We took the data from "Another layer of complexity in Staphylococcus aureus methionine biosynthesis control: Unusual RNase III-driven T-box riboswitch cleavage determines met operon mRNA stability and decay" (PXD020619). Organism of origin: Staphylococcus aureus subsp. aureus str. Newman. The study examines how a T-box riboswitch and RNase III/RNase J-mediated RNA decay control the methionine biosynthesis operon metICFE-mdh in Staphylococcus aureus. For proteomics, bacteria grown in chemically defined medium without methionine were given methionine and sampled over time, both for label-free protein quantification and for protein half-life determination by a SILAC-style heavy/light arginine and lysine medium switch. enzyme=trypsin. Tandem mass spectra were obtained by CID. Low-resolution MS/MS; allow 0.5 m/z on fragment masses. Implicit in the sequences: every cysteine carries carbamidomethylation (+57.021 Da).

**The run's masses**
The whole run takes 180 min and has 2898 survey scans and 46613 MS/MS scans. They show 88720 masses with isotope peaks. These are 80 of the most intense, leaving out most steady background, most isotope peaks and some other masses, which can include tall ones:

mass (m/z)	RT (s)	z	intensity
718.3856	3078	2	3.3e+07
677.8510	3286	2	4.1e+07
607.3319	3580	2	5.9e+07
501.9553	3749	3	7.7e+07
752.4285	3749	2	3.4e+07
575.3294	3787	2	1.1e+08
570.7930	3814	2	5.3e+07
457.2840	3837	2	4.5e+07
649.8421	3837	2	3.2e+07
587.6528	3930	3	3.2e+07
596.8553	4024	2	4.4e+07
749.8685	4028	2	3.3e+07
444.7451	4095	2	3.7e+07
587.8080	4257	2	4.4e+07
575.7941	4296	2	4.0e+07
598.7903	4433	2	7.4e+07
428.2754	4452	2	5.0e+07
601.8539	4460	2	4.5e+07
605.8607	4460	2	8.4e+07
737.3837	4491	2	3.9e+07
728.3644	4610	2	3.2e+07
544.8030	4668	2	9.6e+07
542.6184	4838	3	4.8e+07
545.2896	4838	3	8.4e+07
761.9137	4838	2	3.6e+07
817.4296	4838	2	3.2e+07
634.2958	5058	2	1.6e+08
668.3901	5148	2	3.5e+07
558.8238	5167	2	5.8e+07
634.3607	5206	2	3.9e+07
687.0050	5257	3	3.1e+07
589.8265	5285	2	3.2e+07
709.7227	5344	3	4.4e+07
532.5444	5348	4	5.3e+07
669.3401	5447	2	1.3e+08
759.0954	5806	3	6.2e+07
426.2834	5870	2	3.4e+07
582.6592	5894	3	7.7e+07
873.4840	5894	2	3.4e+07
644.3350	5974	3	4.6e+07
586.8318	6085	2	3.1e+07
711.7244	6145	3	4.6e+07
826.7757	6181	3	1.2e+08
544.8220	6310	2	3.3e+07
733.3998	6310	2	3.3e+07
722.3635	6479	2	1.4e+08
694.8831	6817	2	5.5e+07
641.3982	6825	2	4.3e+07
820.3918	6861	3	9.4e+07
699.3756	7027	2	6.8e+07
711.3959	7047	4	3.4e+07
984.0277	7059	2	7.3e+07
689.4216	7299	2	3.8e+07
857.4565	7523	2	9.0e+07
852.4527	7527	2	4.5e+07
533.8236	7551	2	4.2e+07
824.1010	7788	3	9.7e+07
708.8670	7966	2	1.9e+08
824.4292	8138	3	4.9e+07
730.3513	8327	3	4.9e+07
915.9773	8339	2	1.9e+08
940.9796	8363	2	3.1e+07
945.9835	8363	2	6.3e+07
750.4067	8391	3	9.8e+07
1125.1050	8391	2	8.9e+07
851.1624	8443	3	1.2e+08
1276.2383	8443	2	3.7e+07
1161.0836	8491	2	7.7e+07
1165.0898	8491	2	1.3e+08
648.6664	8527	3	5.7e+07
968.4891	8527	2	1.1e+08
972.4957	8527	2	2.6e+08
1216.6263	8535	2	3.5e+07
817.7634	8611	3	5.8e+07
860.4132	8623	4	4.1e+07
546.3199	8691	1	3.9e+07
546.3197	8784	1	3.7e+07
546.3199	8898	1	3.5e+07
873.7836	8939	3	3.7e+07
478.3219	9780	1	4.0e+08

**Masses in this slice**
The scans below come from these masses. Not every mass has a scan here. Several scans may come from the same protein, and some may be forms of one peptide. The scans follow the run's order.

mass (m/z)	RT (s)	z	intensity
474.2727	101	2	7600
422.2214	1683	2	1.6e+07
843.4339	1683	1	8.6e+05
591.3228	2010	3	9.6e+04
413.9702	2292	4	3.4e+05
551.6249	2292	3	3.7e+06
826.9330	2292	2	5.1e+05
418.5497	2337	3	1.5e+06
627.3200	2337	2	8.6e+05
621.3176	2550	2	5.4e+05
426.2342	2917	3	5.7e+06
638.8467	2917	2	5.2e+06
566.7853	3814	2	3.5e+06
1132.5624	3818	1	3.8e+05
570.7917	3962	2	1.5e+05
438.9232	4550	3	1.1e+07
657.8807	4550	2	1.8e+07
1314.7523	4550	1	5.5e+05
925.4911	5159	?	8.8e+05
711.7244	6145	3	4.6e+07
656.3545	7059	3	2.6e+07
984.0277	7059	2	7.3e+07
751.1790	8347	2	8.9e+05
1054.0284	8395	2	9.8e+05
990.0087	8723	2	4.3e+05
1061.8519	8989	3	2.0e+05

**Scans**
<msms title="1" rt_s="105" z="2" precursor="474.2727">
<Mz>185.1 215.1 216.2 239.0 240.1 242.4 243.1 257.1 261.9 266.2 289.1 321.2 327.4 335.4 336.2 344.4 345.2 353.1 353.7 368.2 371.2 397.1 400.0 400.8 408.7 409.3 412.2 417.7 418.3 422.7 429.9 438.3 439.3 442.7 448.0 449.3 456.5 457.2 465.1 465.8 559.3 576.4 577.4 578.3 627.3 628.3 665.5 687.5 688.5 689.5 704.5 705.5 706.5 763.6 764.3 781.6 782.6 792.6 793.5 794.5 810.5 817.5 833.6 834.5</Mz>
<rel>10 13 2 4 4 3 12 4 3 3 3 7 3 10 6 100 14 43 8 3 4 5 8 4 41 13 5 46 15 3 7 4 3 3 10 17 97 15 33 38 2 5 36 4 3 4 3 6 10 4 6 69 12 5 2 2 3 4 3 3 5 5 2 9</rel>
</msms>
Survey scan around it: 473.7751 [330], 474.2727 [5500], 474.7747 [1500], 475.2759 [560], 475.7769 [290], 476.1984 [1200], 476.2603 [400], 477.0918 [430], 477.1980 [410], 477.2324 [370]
Proposed peptide: IEQQQK[Label:13C(6)15N(2)]R[Label:13C(6)15N(4)] (0.99)
Source protein: 5-methyltetrahydropteroyltriglutamate--homocysteine methyltransferase (metE, A6QE38)
Assignments: y1 (185.1) | a2 (215.1) | b2 (243.1) | y2 (321.2) | b3-H2O or y5(2+) (353.1) | b3 (371.2) | y6(2+) (417.7) | y3 (449.3) | precursor-H2O(2+) (465.1) | y4-H2O (559.3) | y4 (577.4) | y4 13C (578.3) | b5 (627.3) | y5-NH3 (688.5) | y5-NH3 13C (689.5) | y5 (705.5) | y5 13C (706.5) | b6 (763.6) | y6-NH3 (817.5) | y6 (834.5)

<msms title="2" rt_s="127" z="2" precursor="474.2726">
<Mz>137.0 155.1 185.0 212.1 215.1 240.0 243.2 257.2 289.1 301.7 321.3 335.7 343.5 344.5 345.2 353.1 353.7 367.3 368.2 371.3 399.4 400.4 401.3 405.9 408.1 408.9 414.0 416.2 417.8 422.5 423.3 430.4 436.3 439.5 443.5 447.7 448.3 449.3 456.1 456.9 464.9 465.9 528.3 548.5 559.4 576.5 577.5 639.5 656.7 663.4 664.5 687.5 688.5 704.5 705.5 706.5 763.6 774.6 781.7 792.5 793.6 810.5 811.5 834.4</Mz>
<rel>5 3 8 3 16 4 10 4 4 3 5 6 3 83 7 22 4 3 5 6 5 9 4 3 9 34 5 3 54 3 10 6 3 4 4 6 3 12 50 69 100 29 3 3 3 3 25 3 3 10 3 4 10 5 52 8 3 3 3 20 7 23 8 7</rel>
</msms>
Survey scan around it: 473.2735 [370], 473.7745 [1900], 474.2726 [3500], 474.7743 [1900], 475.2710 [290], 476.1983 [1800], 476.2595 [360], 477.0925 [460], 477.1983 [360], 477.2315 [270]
Same precursor as scan 1 and at about the same time. Recurring here: scan 1's b3, b6, y2, y3, y4, y5, y6 and y6(2+).
Proposed peptide: IEQQQK[Label:13C(6)15N(2)]R[Label:13C(6)15N(4)] (0.99)
Source protein: 5-methyltetrahydropteroyltriglutamate--homocysteine methyltransferase (metE, A6QE38)
Assignments: a2 (215.1) | b2 (243.2) | y2 (321.3) | b3-H2O or y5(2+) (353.1) | b3 (371.3) | y6-H2O(2+) (408.9) | y6(2+) (417.8) | y3 (449.3) | precursor-H2O(2+) (464.9) | y4-H2O (559.4) | y4 (577.5) | y5 (705.5) | y5 13C (706.5) | b6 (763.6) | y6 (834.4)

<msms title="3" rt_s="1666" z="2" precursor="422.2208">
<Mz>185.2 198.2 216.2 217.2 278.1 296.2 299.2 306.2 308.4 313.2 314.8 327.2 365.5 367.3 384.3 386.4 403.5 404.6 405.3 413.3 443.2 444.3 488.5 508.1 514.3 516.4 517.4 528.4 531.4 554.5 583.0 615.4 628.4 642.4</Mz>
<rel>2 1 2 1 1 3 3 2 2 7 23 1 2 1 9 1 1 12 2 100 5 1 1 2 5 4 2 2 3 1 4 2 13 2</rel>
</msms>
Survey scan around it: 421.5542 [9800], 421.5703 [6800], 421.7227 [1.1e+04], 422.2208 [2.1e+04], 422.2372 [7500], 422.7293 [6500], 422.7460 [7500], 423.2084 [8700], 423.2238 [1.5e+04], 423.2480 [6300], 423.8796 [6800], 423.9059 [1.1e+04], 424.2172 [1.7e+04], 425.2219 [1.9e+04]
Proposed peptide: QSPFAQR[Label:13C(6)15N(4)] (0.98)
Source protein: 5-methyltetrahydropteroyltriglutamate--homocysteine methyltransferase (metE, A6QE38)
Assignments: y1 (185.2) | b2 (216.2) | y5(2+) (314.8) | y3 (384.3) | precursor-H2O(2+) (413.3) | y5 (628.4)

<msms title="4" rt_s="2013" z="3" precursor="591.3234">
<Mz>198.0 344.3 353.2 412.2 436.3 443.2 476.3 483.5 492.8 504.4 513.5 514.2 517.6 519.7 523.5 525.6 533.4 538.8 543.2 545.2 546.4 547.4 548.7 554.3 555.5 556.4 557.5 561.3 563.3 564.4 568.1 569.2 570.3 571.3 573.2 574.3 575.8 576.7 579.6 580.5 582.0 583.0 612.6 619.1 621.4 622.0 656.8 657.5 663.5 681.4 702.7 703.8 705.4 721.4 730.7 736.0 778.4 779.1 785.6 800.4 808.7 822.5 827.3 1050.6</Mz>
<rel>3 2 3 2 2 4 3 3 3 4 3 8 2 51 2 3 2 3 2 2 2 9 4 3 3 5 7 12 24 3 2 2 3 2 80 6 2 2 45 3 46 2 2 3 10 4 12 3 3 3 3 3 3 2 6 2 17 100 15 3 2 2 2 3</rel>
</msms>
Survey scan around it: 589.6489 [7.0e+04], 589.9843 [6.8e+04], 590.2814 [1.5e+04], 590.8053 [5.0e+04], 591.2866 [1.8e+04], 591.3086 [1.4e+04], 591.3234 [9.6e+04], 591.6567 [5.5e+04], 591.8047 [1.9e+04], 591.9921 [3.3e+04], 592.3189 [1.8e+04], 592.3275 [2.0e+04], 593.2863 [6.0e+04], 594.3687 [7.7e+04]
Proposed peptide: QSPFAQR[Label:13C(6)15N(4)]IEQQQK[Label:13C(6)15N(2)]R[Label:13C(6)15N(4)] (0.99)
Source protein: 5-methyltetrahydropteroyltriglutamate--homocysteine methyltransferase (metE, A6QE38)
Assignments: b4-NH3 (443.2) | y12(3+) (519.7) | y8(2+) (557.5) | y9(2+) (621.4) | y10(2+) (656.8) | y5 (705.4) | y12(2+) (779.1) | b13-H2O(2+) (785.6) | y13(2+) (822.5)

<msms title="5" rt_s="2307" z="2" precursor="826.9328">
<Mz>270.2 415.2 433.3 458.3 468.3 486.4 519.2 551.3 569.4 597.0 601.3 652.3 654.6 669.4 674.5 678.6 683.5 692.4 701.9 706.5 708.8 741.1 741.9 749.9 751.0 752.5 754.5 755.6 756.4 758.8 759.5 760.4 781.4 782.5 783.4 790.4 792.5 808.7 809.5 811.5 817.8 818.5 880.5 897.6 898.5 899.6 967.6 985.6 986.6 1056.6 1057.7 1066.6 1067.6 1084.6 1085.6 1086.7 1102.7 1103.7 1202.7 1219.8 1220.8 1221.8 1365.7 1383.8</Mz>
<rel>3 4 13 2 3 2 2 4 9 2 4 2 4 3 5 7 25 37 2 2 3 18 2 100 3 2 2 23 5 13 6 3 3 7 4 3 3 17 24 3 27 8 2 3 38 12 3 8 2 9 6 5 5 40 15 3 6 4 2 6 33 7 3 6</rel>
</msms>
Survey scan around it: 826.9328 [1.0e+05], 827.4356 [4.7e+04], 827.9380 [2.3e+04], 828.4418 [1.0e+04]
Proposed peptide: R[Label:13C(6)15N(4)]LFNQNDSVK[Label:13C(6)15N(2)]YDK[Label:13C(6)15N(2)] (0.99)
Source protein: 5-methyltetrahydropteroyltriglutamate--homocysteine methyltransferase (metE, A6QE38)
Assignments: y2 (270.2) | y3 (433.3) | y4-H2O (551.3) | y4 (569.4) | b5-NH3 (652.3) | b5 (669.4) | b11-H2O(2+) (683.5) | b11(2+) (692.4) | b12-H2O(2+) (741.1) | b12(2+) (749.9) | y6 (755.6) | y6 13C (756.4) | precursor-H2O(2+) (817.8) | b7-H2O (880.5) | b7 (898.5) | b7 13C (899.6) | b8 (985.6) | b8 13C (986.6) | a9 (1056.6) | b9-H2O (1066.6) | b9-NH3 (1067.6) | b9 (1084.6) | b9 13C (1085.6) | b10-H2O (1202.7) | b10 (1220.8) | b10 13C (1221.8) | b11-H2O (1365.7) | b11 (1383.8)

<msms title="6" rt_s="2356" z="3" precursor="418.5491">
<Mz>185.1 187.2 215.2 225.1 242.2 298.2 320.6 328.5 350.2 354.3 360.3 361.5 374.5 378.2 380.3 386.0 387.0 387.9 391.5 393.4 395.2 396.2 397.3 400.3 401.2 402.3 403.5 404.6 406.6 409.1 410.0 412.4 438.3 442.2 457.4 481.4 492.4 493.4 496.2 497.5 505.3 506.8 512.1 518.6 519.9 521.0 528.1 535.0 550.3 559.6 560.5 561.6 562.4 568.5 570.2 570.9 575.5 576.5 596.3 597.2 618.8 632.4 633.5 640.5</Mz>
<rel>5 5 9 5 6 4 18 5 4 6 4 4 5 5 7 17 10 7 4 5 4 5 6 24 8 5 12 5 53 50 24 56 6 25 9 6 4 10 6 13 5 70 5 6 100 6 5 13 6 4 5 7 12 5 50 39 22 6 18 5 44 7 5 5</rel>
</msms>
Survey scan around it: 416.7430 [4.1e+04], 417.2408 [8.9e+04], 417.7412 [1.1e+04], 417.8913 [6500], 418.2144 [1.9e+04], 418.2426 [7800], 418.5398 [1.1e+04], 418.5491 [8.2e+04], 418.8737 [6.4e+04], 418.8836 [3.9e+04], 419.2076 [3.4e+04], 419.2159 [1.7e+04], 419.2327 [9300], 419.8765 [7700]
Proposed peptide: QIEAGDFDK[Label:13C(6)15N(2)]SK[Label:13C(6)15N(2)] (0.99)
Source protein: 5-methyltetrahydropteroyltriglutamate--homocysteine methyltransferase (metE, A6QE38)
Assignments: y5(2+) (320.6) | y7(2+) (406.6) | b4 or y8(2+) (442.2) | y4 (493.4) | y9(2+) or b9(2+) (506.8) | b6-H2O (596.3) | b6-H2O 13C (597.2) | y5 (640.5)

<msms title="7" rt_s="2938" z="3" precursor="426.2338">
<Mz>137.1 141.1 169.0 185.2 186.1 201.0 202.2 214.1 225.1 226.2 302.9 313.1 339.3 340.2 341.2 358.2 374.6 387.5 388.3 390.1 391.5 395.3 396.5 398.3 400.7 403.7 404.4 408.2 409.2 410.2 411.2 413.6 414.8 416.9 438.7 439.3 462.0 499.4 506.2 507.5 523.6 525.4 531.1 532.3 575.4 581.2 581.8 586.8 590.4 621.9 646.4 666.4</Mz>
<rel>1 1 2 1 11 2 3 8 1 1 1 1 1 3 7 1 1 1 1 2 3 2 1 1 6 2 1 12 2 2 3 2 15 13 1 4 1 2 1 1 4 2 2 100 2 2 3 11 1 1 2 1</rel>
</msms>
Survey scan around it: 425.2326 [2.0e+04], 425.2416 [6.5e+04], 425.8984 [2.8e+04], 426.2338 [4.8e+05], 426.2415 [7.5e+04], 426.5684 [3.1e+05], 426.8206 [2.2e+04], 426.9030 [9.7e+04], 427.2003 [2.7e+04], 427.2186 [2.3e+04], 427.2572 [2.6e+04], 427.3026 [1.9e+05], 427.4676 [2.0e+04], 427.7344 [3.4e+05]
Proposed peptide: NVWASDIEAK[Label:13C(6)15N(2)]K[Label:13C(6)15N(2)] (0.95)
Source protein: 5-methyltetrahydropteroyltriglutamate--homocysteine methyltransferase (metE, A6QE38)
Assignments: a2 (186.1) | b2 (214.1) | y7(2+) (403.7) | y8(2+) (439.3) | y9(2+) (532.3) | y10(2+) (581.8)

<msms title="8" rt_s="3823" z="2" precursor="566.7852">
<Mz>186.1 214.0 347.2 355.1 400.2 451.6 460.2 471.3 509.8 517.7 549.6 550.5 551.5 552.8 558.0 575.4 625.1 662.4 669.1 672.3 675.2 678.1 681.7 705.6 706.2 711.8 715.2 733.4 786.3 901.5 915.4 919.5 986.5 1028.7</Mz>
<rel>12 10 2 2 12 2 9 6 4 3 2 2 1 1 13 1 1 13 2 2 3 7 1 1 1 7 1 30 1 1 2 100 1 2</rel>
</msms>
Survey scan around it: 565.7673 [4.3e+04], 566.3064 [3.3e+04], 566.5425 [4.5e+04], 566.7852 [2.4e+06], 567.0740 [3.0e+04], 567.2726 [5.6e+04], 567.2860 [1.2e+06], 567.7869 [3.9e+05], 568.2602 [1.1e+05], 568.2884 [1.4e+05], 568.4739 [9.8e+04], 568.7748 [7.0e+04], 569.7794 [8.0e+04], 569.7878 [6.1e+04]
Proposed peptide: NVWASDIEAK (0.99)
Source protein: 5-methyltetrahydropteroyltriglutamate--homocysteine methyltransferase (metE, A6QE38)
Assignments: a2 (186.1) | b2 (214.0) | y3 (347.2) | b3 (400.2) | y4 (460.2) | b4 (471.3) | y9(2+) (509.8) | precursor-H2O(2+) (558.0) | y6 (662.4) | y7 (733.4) | b7 (786.3) | b8 (915.4) | y8 (919.5) | b9 (986.5)

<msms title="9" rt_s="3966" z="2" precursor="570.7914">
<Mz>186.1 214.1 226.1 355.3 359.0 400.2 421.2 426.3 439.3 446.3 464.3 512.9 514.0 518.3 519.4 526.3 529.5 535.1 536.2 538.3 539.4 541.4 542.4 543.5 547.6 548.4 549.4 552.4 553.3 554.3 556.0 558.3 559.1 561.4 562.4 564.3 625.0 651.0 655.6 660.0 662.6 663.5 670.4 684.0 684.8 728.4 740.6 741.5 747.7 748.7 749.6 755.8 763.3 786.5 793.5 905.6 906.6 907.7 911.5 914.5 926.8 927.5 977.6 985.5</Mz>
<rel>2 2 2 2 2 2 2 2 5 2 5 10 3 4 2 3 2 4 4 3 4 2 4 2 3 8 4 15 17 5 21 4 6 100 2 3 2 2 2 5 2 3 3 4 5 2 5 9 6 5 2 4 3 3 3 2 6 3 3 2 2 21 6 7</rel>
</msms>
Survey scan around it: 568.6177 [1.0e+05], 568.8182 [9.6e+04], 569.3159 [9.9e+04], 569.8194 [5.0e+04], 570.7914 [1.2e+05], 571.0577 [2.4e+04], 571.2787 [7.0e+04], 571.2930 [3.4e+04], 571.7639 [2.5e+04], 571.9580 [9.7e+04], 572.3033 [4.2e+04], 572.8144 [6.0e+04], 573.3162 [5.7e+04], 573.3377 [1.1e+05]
Compared with scan 8, this peptide measures about 8.01 Da heavier. Recurring here: scan 8's b2, b3 and b7. Shifted by that mass: that scan's y3 to 355.3, y6 to 670.4, y7 to 741.5, y8 to 927.5.
Proposed peptide: NVWASDIEAK[Label:13C(6)15N(2)] (0.99)
Source protein: 5-methyltetrahydropteroyltriglutamate--homocysteine methyltransferase (metE, A6QE38)
Assignments: a2 (186.1) | b2 (214.1) | y2 (226.1) | y3 (355.3) | b3 (400.2) | b5-NH3 (541.4) | b5 (558.3) | precursor-H2O(2+) (561.4) | y6 (670.4) | y7 (741.5) | b7 (786.5) | y8 (927.5)

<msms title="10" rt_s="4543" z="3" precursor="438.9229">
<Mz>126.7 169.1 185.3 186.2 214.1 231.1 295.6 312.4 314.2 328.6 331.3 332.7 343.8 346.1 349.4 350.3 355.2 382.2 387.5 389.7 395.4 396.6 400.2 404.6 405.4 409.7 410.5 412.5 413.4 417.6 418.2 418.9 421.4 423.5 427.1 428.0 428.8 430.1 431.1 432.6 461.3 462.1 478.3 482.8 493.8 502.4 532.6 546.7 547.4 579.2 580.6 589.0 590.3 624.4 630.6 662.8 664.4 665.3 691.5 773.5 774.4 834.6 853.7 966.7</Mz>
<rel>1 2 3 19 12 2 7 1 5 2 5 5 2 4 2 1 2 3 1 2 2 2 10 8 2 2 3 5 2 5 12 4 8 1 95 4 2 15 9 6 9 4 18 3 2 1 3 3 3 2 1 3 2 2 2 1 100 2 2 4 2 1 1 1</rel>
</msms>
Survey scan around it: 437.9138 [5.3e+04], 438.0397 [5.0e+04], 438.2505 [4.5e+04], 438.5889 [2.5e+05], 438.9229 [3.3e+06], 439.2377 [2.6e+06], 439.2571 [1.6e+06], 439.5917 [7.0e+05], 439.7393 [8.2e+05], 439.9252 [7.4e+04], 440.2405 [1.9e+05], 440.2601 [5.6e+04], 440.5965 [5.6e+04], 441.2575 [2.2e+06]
Proposed peptide: K[Label:13C(6)15N(2)]LVIQTYFER[Label:13C(6)15N(4)] (0.98)
Source protein: 5-methyltetrahydropteroyltriglutamate--homocysteine methyltransferase (metE, A6QE38)
Assignments: y1 (185.3) | y2 (314.2) | b3-H2O (331.3) | b3 (349.4) | y6-H2O(2+) (418.2) | y6(2+) (427.1) | y3 (461.3) | b6 (691.5)

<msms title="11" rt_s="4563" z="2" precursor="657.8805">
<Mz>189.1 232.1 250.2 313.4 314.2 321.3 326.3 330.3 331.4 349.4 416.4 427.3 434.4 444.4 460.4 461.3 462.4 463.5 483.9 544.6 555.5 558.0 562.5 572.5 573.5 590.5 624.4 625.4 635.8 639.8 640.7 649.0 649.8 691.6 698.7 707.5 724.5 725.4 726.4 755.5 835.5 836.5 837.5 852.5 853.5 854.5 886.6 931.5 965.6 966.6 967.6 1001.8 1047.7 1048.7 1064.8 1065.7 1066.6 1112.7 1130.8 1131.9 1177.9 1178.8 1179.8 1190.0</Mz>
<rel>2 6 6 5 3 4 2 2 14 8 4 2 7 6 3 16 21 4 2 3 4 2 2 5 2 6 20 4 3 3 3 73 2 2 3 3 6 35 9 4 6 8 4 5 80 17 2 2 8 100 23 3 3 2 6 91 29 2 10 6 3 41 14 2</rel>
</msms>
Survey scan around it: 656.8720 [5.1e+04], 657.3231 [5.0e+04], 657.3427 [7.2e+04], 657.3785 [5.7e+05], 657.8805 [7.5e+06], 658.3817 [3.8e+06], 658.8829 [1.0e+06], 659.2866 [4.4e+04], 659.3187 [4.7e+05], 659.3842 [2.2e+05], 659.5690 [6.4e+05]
The same neutral mass as scan 10, in a different charge state and at about the same time. Recurring here: scan 10's b3, b6, y2, y3 and y6(2+).
Proposed peptide: K[Label:13C(6)15N(2)]LVIQTYFER[Label:13C(6)15N(4)] (0.99)
Source protein: 5-methyltetrahydropteroyltriglutamate--homocysteine methyltransferase (metE, A6QE38)
Assignments: b2 (250.2) | y2 (314.2) | a3 (321.3) | b3-H2O (331.4) | b3 (349.4) | y6(2+) (427.3) | a4 (434.4) | b4-H2O (444.4) | y3 (461.3) | b4 (462.4) | b4 13C (463.5) | y7(2+) (483.9) | a5 (562.5) | b5-H2O (572.5) | b5 (590.5) | y4 (624.4) | y4 13C (625.4) | precursor-H2O(2+) (649.0) | b6 (691.6) | y5-H2O (707.5) | y5 (725.4) | y5 13C (726.4) | y6-H2O (835.5) | b7-H2O (836.5) | y6 (853.5) | y6 13C (854.5) | y7 (966.6) | y7 13C (967.6) | b8 (1001.8) | y8-H2O (1047.7) | y8 (1065.7) | y8 13C (1066.6) | b9-H2O (1112.7) | b9 (1130.8) | b9 13C (1131.9) | y9 (1178.8) | y9 13C (1179.8)

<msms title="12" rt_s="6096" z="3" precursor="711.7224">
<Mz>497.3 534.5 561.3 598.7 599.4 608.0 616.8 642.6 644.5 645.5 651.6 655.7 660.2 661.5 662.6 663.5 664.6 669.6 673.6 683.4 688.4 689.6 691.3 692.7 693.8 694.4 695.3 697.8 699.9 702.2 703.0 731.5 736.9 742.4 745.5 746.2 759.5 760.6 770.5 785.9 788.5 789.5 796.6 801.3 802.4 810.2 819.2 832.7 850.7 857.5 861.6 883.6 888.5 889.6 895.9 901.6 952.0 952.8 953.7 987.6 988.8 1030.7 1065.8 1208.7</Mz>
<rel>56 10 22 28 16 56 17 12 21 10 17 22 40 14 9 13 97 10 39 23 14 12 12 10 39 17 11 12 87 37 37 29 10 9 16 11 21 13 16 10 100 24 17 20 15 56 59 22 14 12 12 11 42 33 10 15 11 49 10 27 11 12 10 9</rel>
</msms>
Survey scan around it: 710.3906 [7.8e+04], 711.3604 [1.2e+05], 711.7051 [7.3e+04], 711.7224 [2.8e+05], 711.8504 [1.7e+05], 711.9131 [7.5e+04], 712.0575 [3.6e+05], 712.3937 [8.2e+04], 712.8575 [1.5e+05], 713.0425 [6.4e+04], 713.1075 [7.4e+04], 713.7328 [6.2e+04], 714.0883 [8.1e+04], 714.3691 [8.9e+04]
Proposed peptide: R[Label:13C(6)15N(4)]LNLPDLPTTTIGSFPQSR[Label:13C(6)15N(4)] (0.80)
Source protein: 5-methyltetrahydropteroyltriglutamate--homocysteine methyltransferase (metE, A6QE38), if the peptide is right
Assignments: y4 (497.3) | b11-H2O(2+) (608.0) | y5 (644.5) | y5 13C (645.5) | y12(2+) (651.6) | b12-H2O(2+) (664.6) | b12(2+) (673.6) | b13(2+) (702.2) | y6 (731.5) | b14(2+) (745.5) | y7-H2O (770.5) | y7 (788.5) | y7 13C (789.5) | b15-H2O(2+) (810.2) | b15(2+) (819.2) | b7 (832.7) | y8-H2O (883.6) | y8 (901.6) | b9 (1030.7)

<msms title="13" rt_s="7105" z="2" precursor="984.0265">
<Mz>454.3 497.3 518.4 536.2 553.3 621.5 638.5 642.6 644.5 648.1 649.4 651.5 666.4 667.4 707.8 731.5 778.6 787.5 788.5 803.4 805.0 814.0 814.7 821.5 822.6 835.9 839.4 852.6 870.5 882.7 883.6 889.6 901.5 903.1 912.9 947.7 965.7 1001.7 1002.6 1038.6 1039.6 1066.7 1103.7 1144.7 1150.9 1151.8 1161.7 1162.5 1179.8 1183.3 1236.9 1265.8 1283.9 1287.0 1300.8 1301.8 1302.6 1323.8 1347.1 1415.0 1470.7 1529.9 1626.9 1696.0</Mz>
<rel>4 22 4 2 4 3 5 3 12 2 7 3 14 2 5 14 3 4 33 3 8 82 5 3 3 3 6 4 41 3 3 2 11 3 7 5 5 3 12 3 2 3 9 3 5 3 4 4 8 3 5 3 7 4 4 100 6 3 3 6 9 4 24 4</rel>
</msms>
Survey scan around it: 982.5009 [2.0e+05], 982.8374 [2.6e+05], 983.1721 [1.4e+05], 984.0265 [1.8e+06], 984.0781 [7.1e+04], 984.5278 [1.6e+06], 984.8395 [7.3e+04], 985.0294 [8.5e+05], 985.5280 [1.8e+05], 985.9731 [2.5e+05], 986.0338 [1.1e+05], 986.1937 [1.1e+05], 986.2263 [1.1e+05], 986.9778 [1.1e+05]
Proposed peptide: LNLPDLPTTTIGSFPQSR[Label:13C(6)15N(4)] (0.99)
Source protein: 5-methyltetrahydropteroyltriglutamate--homocysteine methyltransferase (metE, A6QE38)
Assignments: y4 (497.3) | b5 (553.3) | a6 (638.5) | y5 (644.5) | b6-NH3 (649.4) | y12(2+) (651.5) | b6 (666.4) | b6 13C (667.4) | y6 (731.5) | y7 (788.5) | y15(2+) (814.0) | y16(2+) (870.5) | y8-H2O (883.6) | y8 (901.5) | b9-H2O (947.7) | b9 (965.7) | y9 (1002.6) | b10 (1066.7) | y10 (1103.7) | b11-H2O (1161.7) | b11 (1179.8) | y12 (1301.8) | b13 (1323.8) | y13 (1415.0) | b14 (1470.7) | y14 (1529.9) | y15 (1626.9) | b16 (1696.0)

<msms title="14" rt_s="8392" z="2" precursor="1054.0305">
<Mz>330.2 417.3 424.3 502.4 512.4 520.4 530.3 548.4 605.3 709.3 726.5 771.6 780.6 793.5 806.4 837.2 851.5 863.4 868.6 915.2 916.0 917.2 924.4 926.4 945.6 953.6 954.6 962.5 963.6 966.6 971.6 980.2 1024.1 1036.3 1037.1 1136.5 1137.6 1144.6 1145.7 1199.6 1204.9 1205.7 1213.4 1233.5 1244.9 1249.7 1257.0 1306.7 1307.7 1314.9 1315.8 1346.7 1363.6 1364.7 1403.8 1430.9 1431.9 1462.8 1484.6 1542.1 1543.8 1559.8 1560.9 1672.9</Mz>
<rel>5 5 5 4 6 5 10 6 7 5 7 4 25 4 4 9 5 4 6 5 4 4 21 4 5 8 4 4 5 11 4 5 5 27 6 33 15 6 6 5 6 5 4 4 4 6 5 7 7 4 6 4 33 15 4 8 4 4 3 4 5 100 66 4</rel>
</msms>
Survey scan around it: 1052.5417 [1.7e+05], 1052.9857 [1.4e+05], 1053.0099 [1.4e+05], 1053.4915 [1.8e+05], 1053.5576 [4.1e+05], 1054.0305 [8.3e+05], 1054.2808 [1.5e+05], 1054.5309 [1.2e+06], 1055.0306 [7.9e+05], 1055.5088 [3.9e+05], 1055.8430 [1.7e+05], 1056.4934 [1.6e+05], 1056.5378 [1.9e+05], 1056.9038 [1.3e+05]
Proposed peptide: FLSSLPVGGIGLDFVHDNGY (0.50); FLSSLPVGGLGLDFVHDNGY (0.50)
Mass alone cannot separate the I and L versions.
Source protein: 5-methyltetrahydropteroyltriglutamate--homocysteine methyltransferase (metE, A6QE38)
Assignments, taking the likeliest candidate: b3-H2O (330.2) | b4-H2O (417.3) | a5 (520.4) | b5-H2O (530.3) | b5 (548.4) | y5 (605.3) | b7-H2O (726.5) | y15(2+) (780.6) | y16(2+) (837.2) | y7 (851.5) | y18(2+) (924.4) | b10-H2O (953.6) | b10-H2O 13C (954.6) | y8 (966.6) | b10 (971.6) | y10 (1136.5) | y10 13C (1137.6) | y11 (1249.7) | y12 (1306.7) | y12 13C (1307.7) | y13-NH3 (1346.7) | y13 (1363.6) | y13 13C (1364.7) | b14 (1403.8) | y14 (1462.8) | y15 (1559.8) | y15 13C (1560.9) | y16 (1672.9)

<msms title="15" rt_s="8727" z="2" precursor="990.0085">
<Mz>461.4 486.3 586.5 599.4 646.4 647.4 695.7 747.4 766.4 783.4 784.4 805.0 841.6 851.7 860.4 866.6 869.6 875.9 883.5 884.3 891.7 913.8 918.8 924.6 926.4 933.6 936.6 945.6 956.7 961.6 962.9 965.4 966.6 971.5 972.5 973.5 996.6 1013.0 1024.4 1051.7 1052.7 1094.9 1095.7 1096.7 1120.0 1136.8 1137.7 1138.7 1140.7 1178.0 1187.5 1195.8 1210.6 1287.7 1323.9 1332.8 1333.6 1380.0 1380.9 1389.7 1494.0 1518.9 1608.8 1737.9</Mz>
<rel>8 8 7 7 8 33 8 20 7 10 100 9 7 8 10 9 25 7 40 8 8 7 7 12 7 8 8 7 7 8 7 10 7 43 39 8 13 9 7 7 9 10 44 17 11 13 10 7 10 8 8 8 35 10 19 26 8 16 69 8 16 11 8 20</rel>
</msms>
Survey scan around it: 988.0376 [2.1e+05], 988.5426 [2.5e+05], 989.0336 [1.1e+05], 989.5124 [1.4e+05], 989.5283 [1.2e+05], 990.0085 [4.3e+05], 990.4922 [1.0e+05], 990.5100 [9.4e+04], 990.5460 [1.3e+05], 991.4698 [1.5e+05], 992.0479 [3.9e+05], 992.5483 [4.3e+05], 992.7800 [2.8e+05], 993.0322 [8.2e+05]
Proposed peptide: IQEDIGLDVLVHGEFER[Label:13C(6)15N(4)] (0.99)
Source protein: 5-methyltetrahydropteroyltriglutamate--homocysteine methyltransferase (metE, A6QE38)
Assignments: y3 (461.4) | b4 (486.3) | b5 (599.4) | y5 (647.4) | y13(2+) (747.4) | y6-H2O (766.4) | y6 (784.4) | y14(2+) (805.0) | b8-H2O or y7-NH3 (866.6) | y15(2+) (869.6) | y7 (883.5) | y7 13C (884.3) | y16-H2O(2+) (924.6) | y16(2+) (933.6) | y8 (996.6) | y9 (1095.7) | b11 (1195.8) | y10 (1210.6) | y11 (1323.9) | b12 (1332.8) | y12 (1380.9) | y13 (1494.0) | b14 (1518.9) | y14 (1608.8) | y15 (1737.9)

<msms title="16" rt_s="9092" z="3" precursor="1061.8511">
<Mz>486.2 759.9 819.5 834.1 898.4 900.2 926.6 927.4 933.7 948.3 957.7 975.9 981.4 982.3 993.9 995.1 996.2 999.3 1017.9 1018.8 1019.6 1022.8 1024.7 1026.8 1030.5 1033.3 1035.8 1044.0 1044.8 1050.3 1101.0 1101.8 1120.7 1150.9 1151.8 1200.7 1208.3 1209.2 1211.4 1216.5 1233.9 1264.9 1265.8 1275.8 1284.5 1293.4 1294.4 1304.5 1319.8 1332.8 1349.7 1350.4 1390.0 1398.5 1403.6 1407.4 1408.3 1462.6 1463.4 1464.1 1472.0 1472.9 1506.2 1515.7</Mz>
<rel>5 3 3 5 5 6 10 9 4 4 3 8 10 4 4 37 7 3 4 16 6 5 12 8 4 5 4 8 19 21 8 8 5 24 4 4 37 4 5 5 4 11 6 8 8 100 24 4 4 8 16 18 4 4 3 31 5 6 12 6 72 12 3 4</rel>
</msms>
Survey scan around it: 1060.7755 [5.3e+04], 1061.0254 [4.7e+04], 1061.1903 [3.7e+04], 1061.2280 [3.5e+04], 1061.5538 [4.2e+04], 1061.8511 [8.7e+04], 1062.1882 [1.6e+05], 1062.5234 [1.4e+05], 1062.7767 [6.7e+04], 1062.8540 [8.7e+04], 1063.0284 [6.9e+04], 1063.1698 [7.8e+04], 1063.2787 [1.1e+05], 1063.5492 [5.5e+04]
Relative to scan 15, this peptide measures about 1204.53 Da heavier. Recurring here: scan 15's b4 and b12. Shifted by that mass, divided by the ion's charge: that scan's y13(2+) to 1349.7 (y23(2+) here), y14(2+) to 1407.4 (y24(2+) here), y15(2+) to 1472.0 (y25(2+) here).
Proposed peptide: IQEDIGLDVLVHGEFER[Label:13C(6)15N(4)]NDMVEFFGEK[Label:13C(6)15N(2)] (0.99)
Source protein: 5-methyltetrahydropteroyltriglutamate--homocysteine methyltransferase (metE, A6QE38)
Assignments: b4 (486.2) | y15(2+) (926.6) | b17(2+) (981.4) | y16(2+) (995.1) | y17(2+) (1044.8) | y18(2+) (1101.0) | y19(2+) (1150.9) | y20(2+) (1208.3) | y21(2+) (1264.9) | y22-H2O(2+) or y22-NH3(2+) (1284.5) | y22(2+) (1293.4) | b12 (1332.8) | y23(2+) (1349.7) | y24(2+) (1407.4) | y25(2+) (1472.0)

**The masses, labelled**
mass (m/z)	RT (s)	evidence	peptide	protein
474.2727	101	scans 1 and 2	IEQQQK[Label:13C(6)15N(2)]R[Label:13C(6)15N(4)]	metE
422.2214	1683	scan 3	QSPFAQR[Label:13C(6)15N(4)]	metE
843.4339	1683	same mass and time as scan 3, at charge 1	QSPFAQR[Label:13C(6)15N(4)]	metE
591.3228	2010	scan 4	QSPFAQR[Label:13C(6)15N(4)]IEQQQK[Label:13C(6)15N(2)]R[Label:13C(6)15N(4)]	metE
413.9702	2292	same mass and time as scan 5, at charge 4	R[Label:13C(6)15N(4)]LFNQNDSVK[Label:13C(6)15N(2)]YDK[Label:13C(6)15N(2)]	metE
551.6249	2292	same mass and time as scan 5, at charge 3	R[Label:13C(6)15N(4)]LFNQNDSVK[Label:13C(6)15N(2)]YDK[Label:13C(6)15N(2)]	metE
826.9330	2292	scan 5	R[Label:13C(6)15N(4)]LFNQNDSVK[Label:13C(6)15N(2)]YDK[Label:13C(6)15N(2)]	metE
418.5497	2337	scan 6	QIEAGDFDK[Label:13C(6)15N(2)]SK[Label:13C(6)15N(2)]	metE
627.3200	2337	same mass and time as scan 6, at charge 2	QIEAGDFDK[Label:13C(6)15N(2)]SK[Label:13C(6)15N(2)]	metE
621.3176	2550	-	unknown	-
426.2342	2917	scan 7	NVWASDIEAK[Label:13C(6)15N(2)]K[Label:13C(6)15N(2)]	metE
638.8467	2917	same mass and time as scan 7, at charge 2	NVWASDIEAK[Label:13C(6)15N(2)]K[Label:13C(6)15N(2)]	metE
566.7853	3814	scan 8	NVWASDIEAK	metE
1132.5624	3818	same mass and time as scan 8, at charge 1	NVWASDIEAK	metE
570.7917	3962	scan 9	NVWASDIEAK[Label:13C(6)15N(2)]	metE
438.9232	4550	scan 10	K[Label:13C(6)15N(2)]LVIQTYFER[Label:13C(6)15N(4)]	metE
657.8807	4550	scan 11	K[Label:13C(6)15N(2)]LVIQTYFER[Label:13C(6)15N(4)]	metE
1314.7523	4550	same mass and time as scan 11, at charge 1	K[Label:13C(6)15N(2)]LVIQTYFER[Label:13C(6)15N(4)]	metE
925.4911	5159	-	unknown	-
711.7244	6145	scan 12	R[Label:13C(6)15N(4)]LNLPDLPTTTIGSFPQSR[Label:13C(6)15N(4)] (uncertain)	metE, if the peptide is right
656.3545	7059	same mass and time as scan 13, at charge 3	LNLPDLPTTTIGSFPQSR[Label:13C(6)15N(4)]	metE
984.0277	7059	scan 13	LNLPDLPTTTIGSFPQSR[Label:13C(6)15N(4)]	metE
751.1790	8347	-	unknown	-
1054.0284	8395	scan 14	FLSSLPVGGIGLDFVHDNGY (I or L uncertain)	metE
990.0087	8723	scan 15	IQEDIGLDVLVHGEFER[Label:13C(6)15N(4)]	metE
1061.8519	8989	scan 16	IQEDIGLDVLVHGEFER[Label:13C(6)15N(4)]NDMVEFFGEK[Label:13C(6)15N(2)]	metE

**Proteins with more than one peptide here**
- Scans 1, 2, 3, 4, 5, 6, 7, 8, 9, 10, 11, 13, 14, 15 and 16: 12 peptides of 5-methyltetrahydropteroyltriglutamate--homocysteine methyltransferase (metE, A6QE38). These scans cover residues 232-241, 246-265, 269-279, 290-300, 356-368, 396-427 and 460-486 of its 742 residues. Scan 12 may belong here too.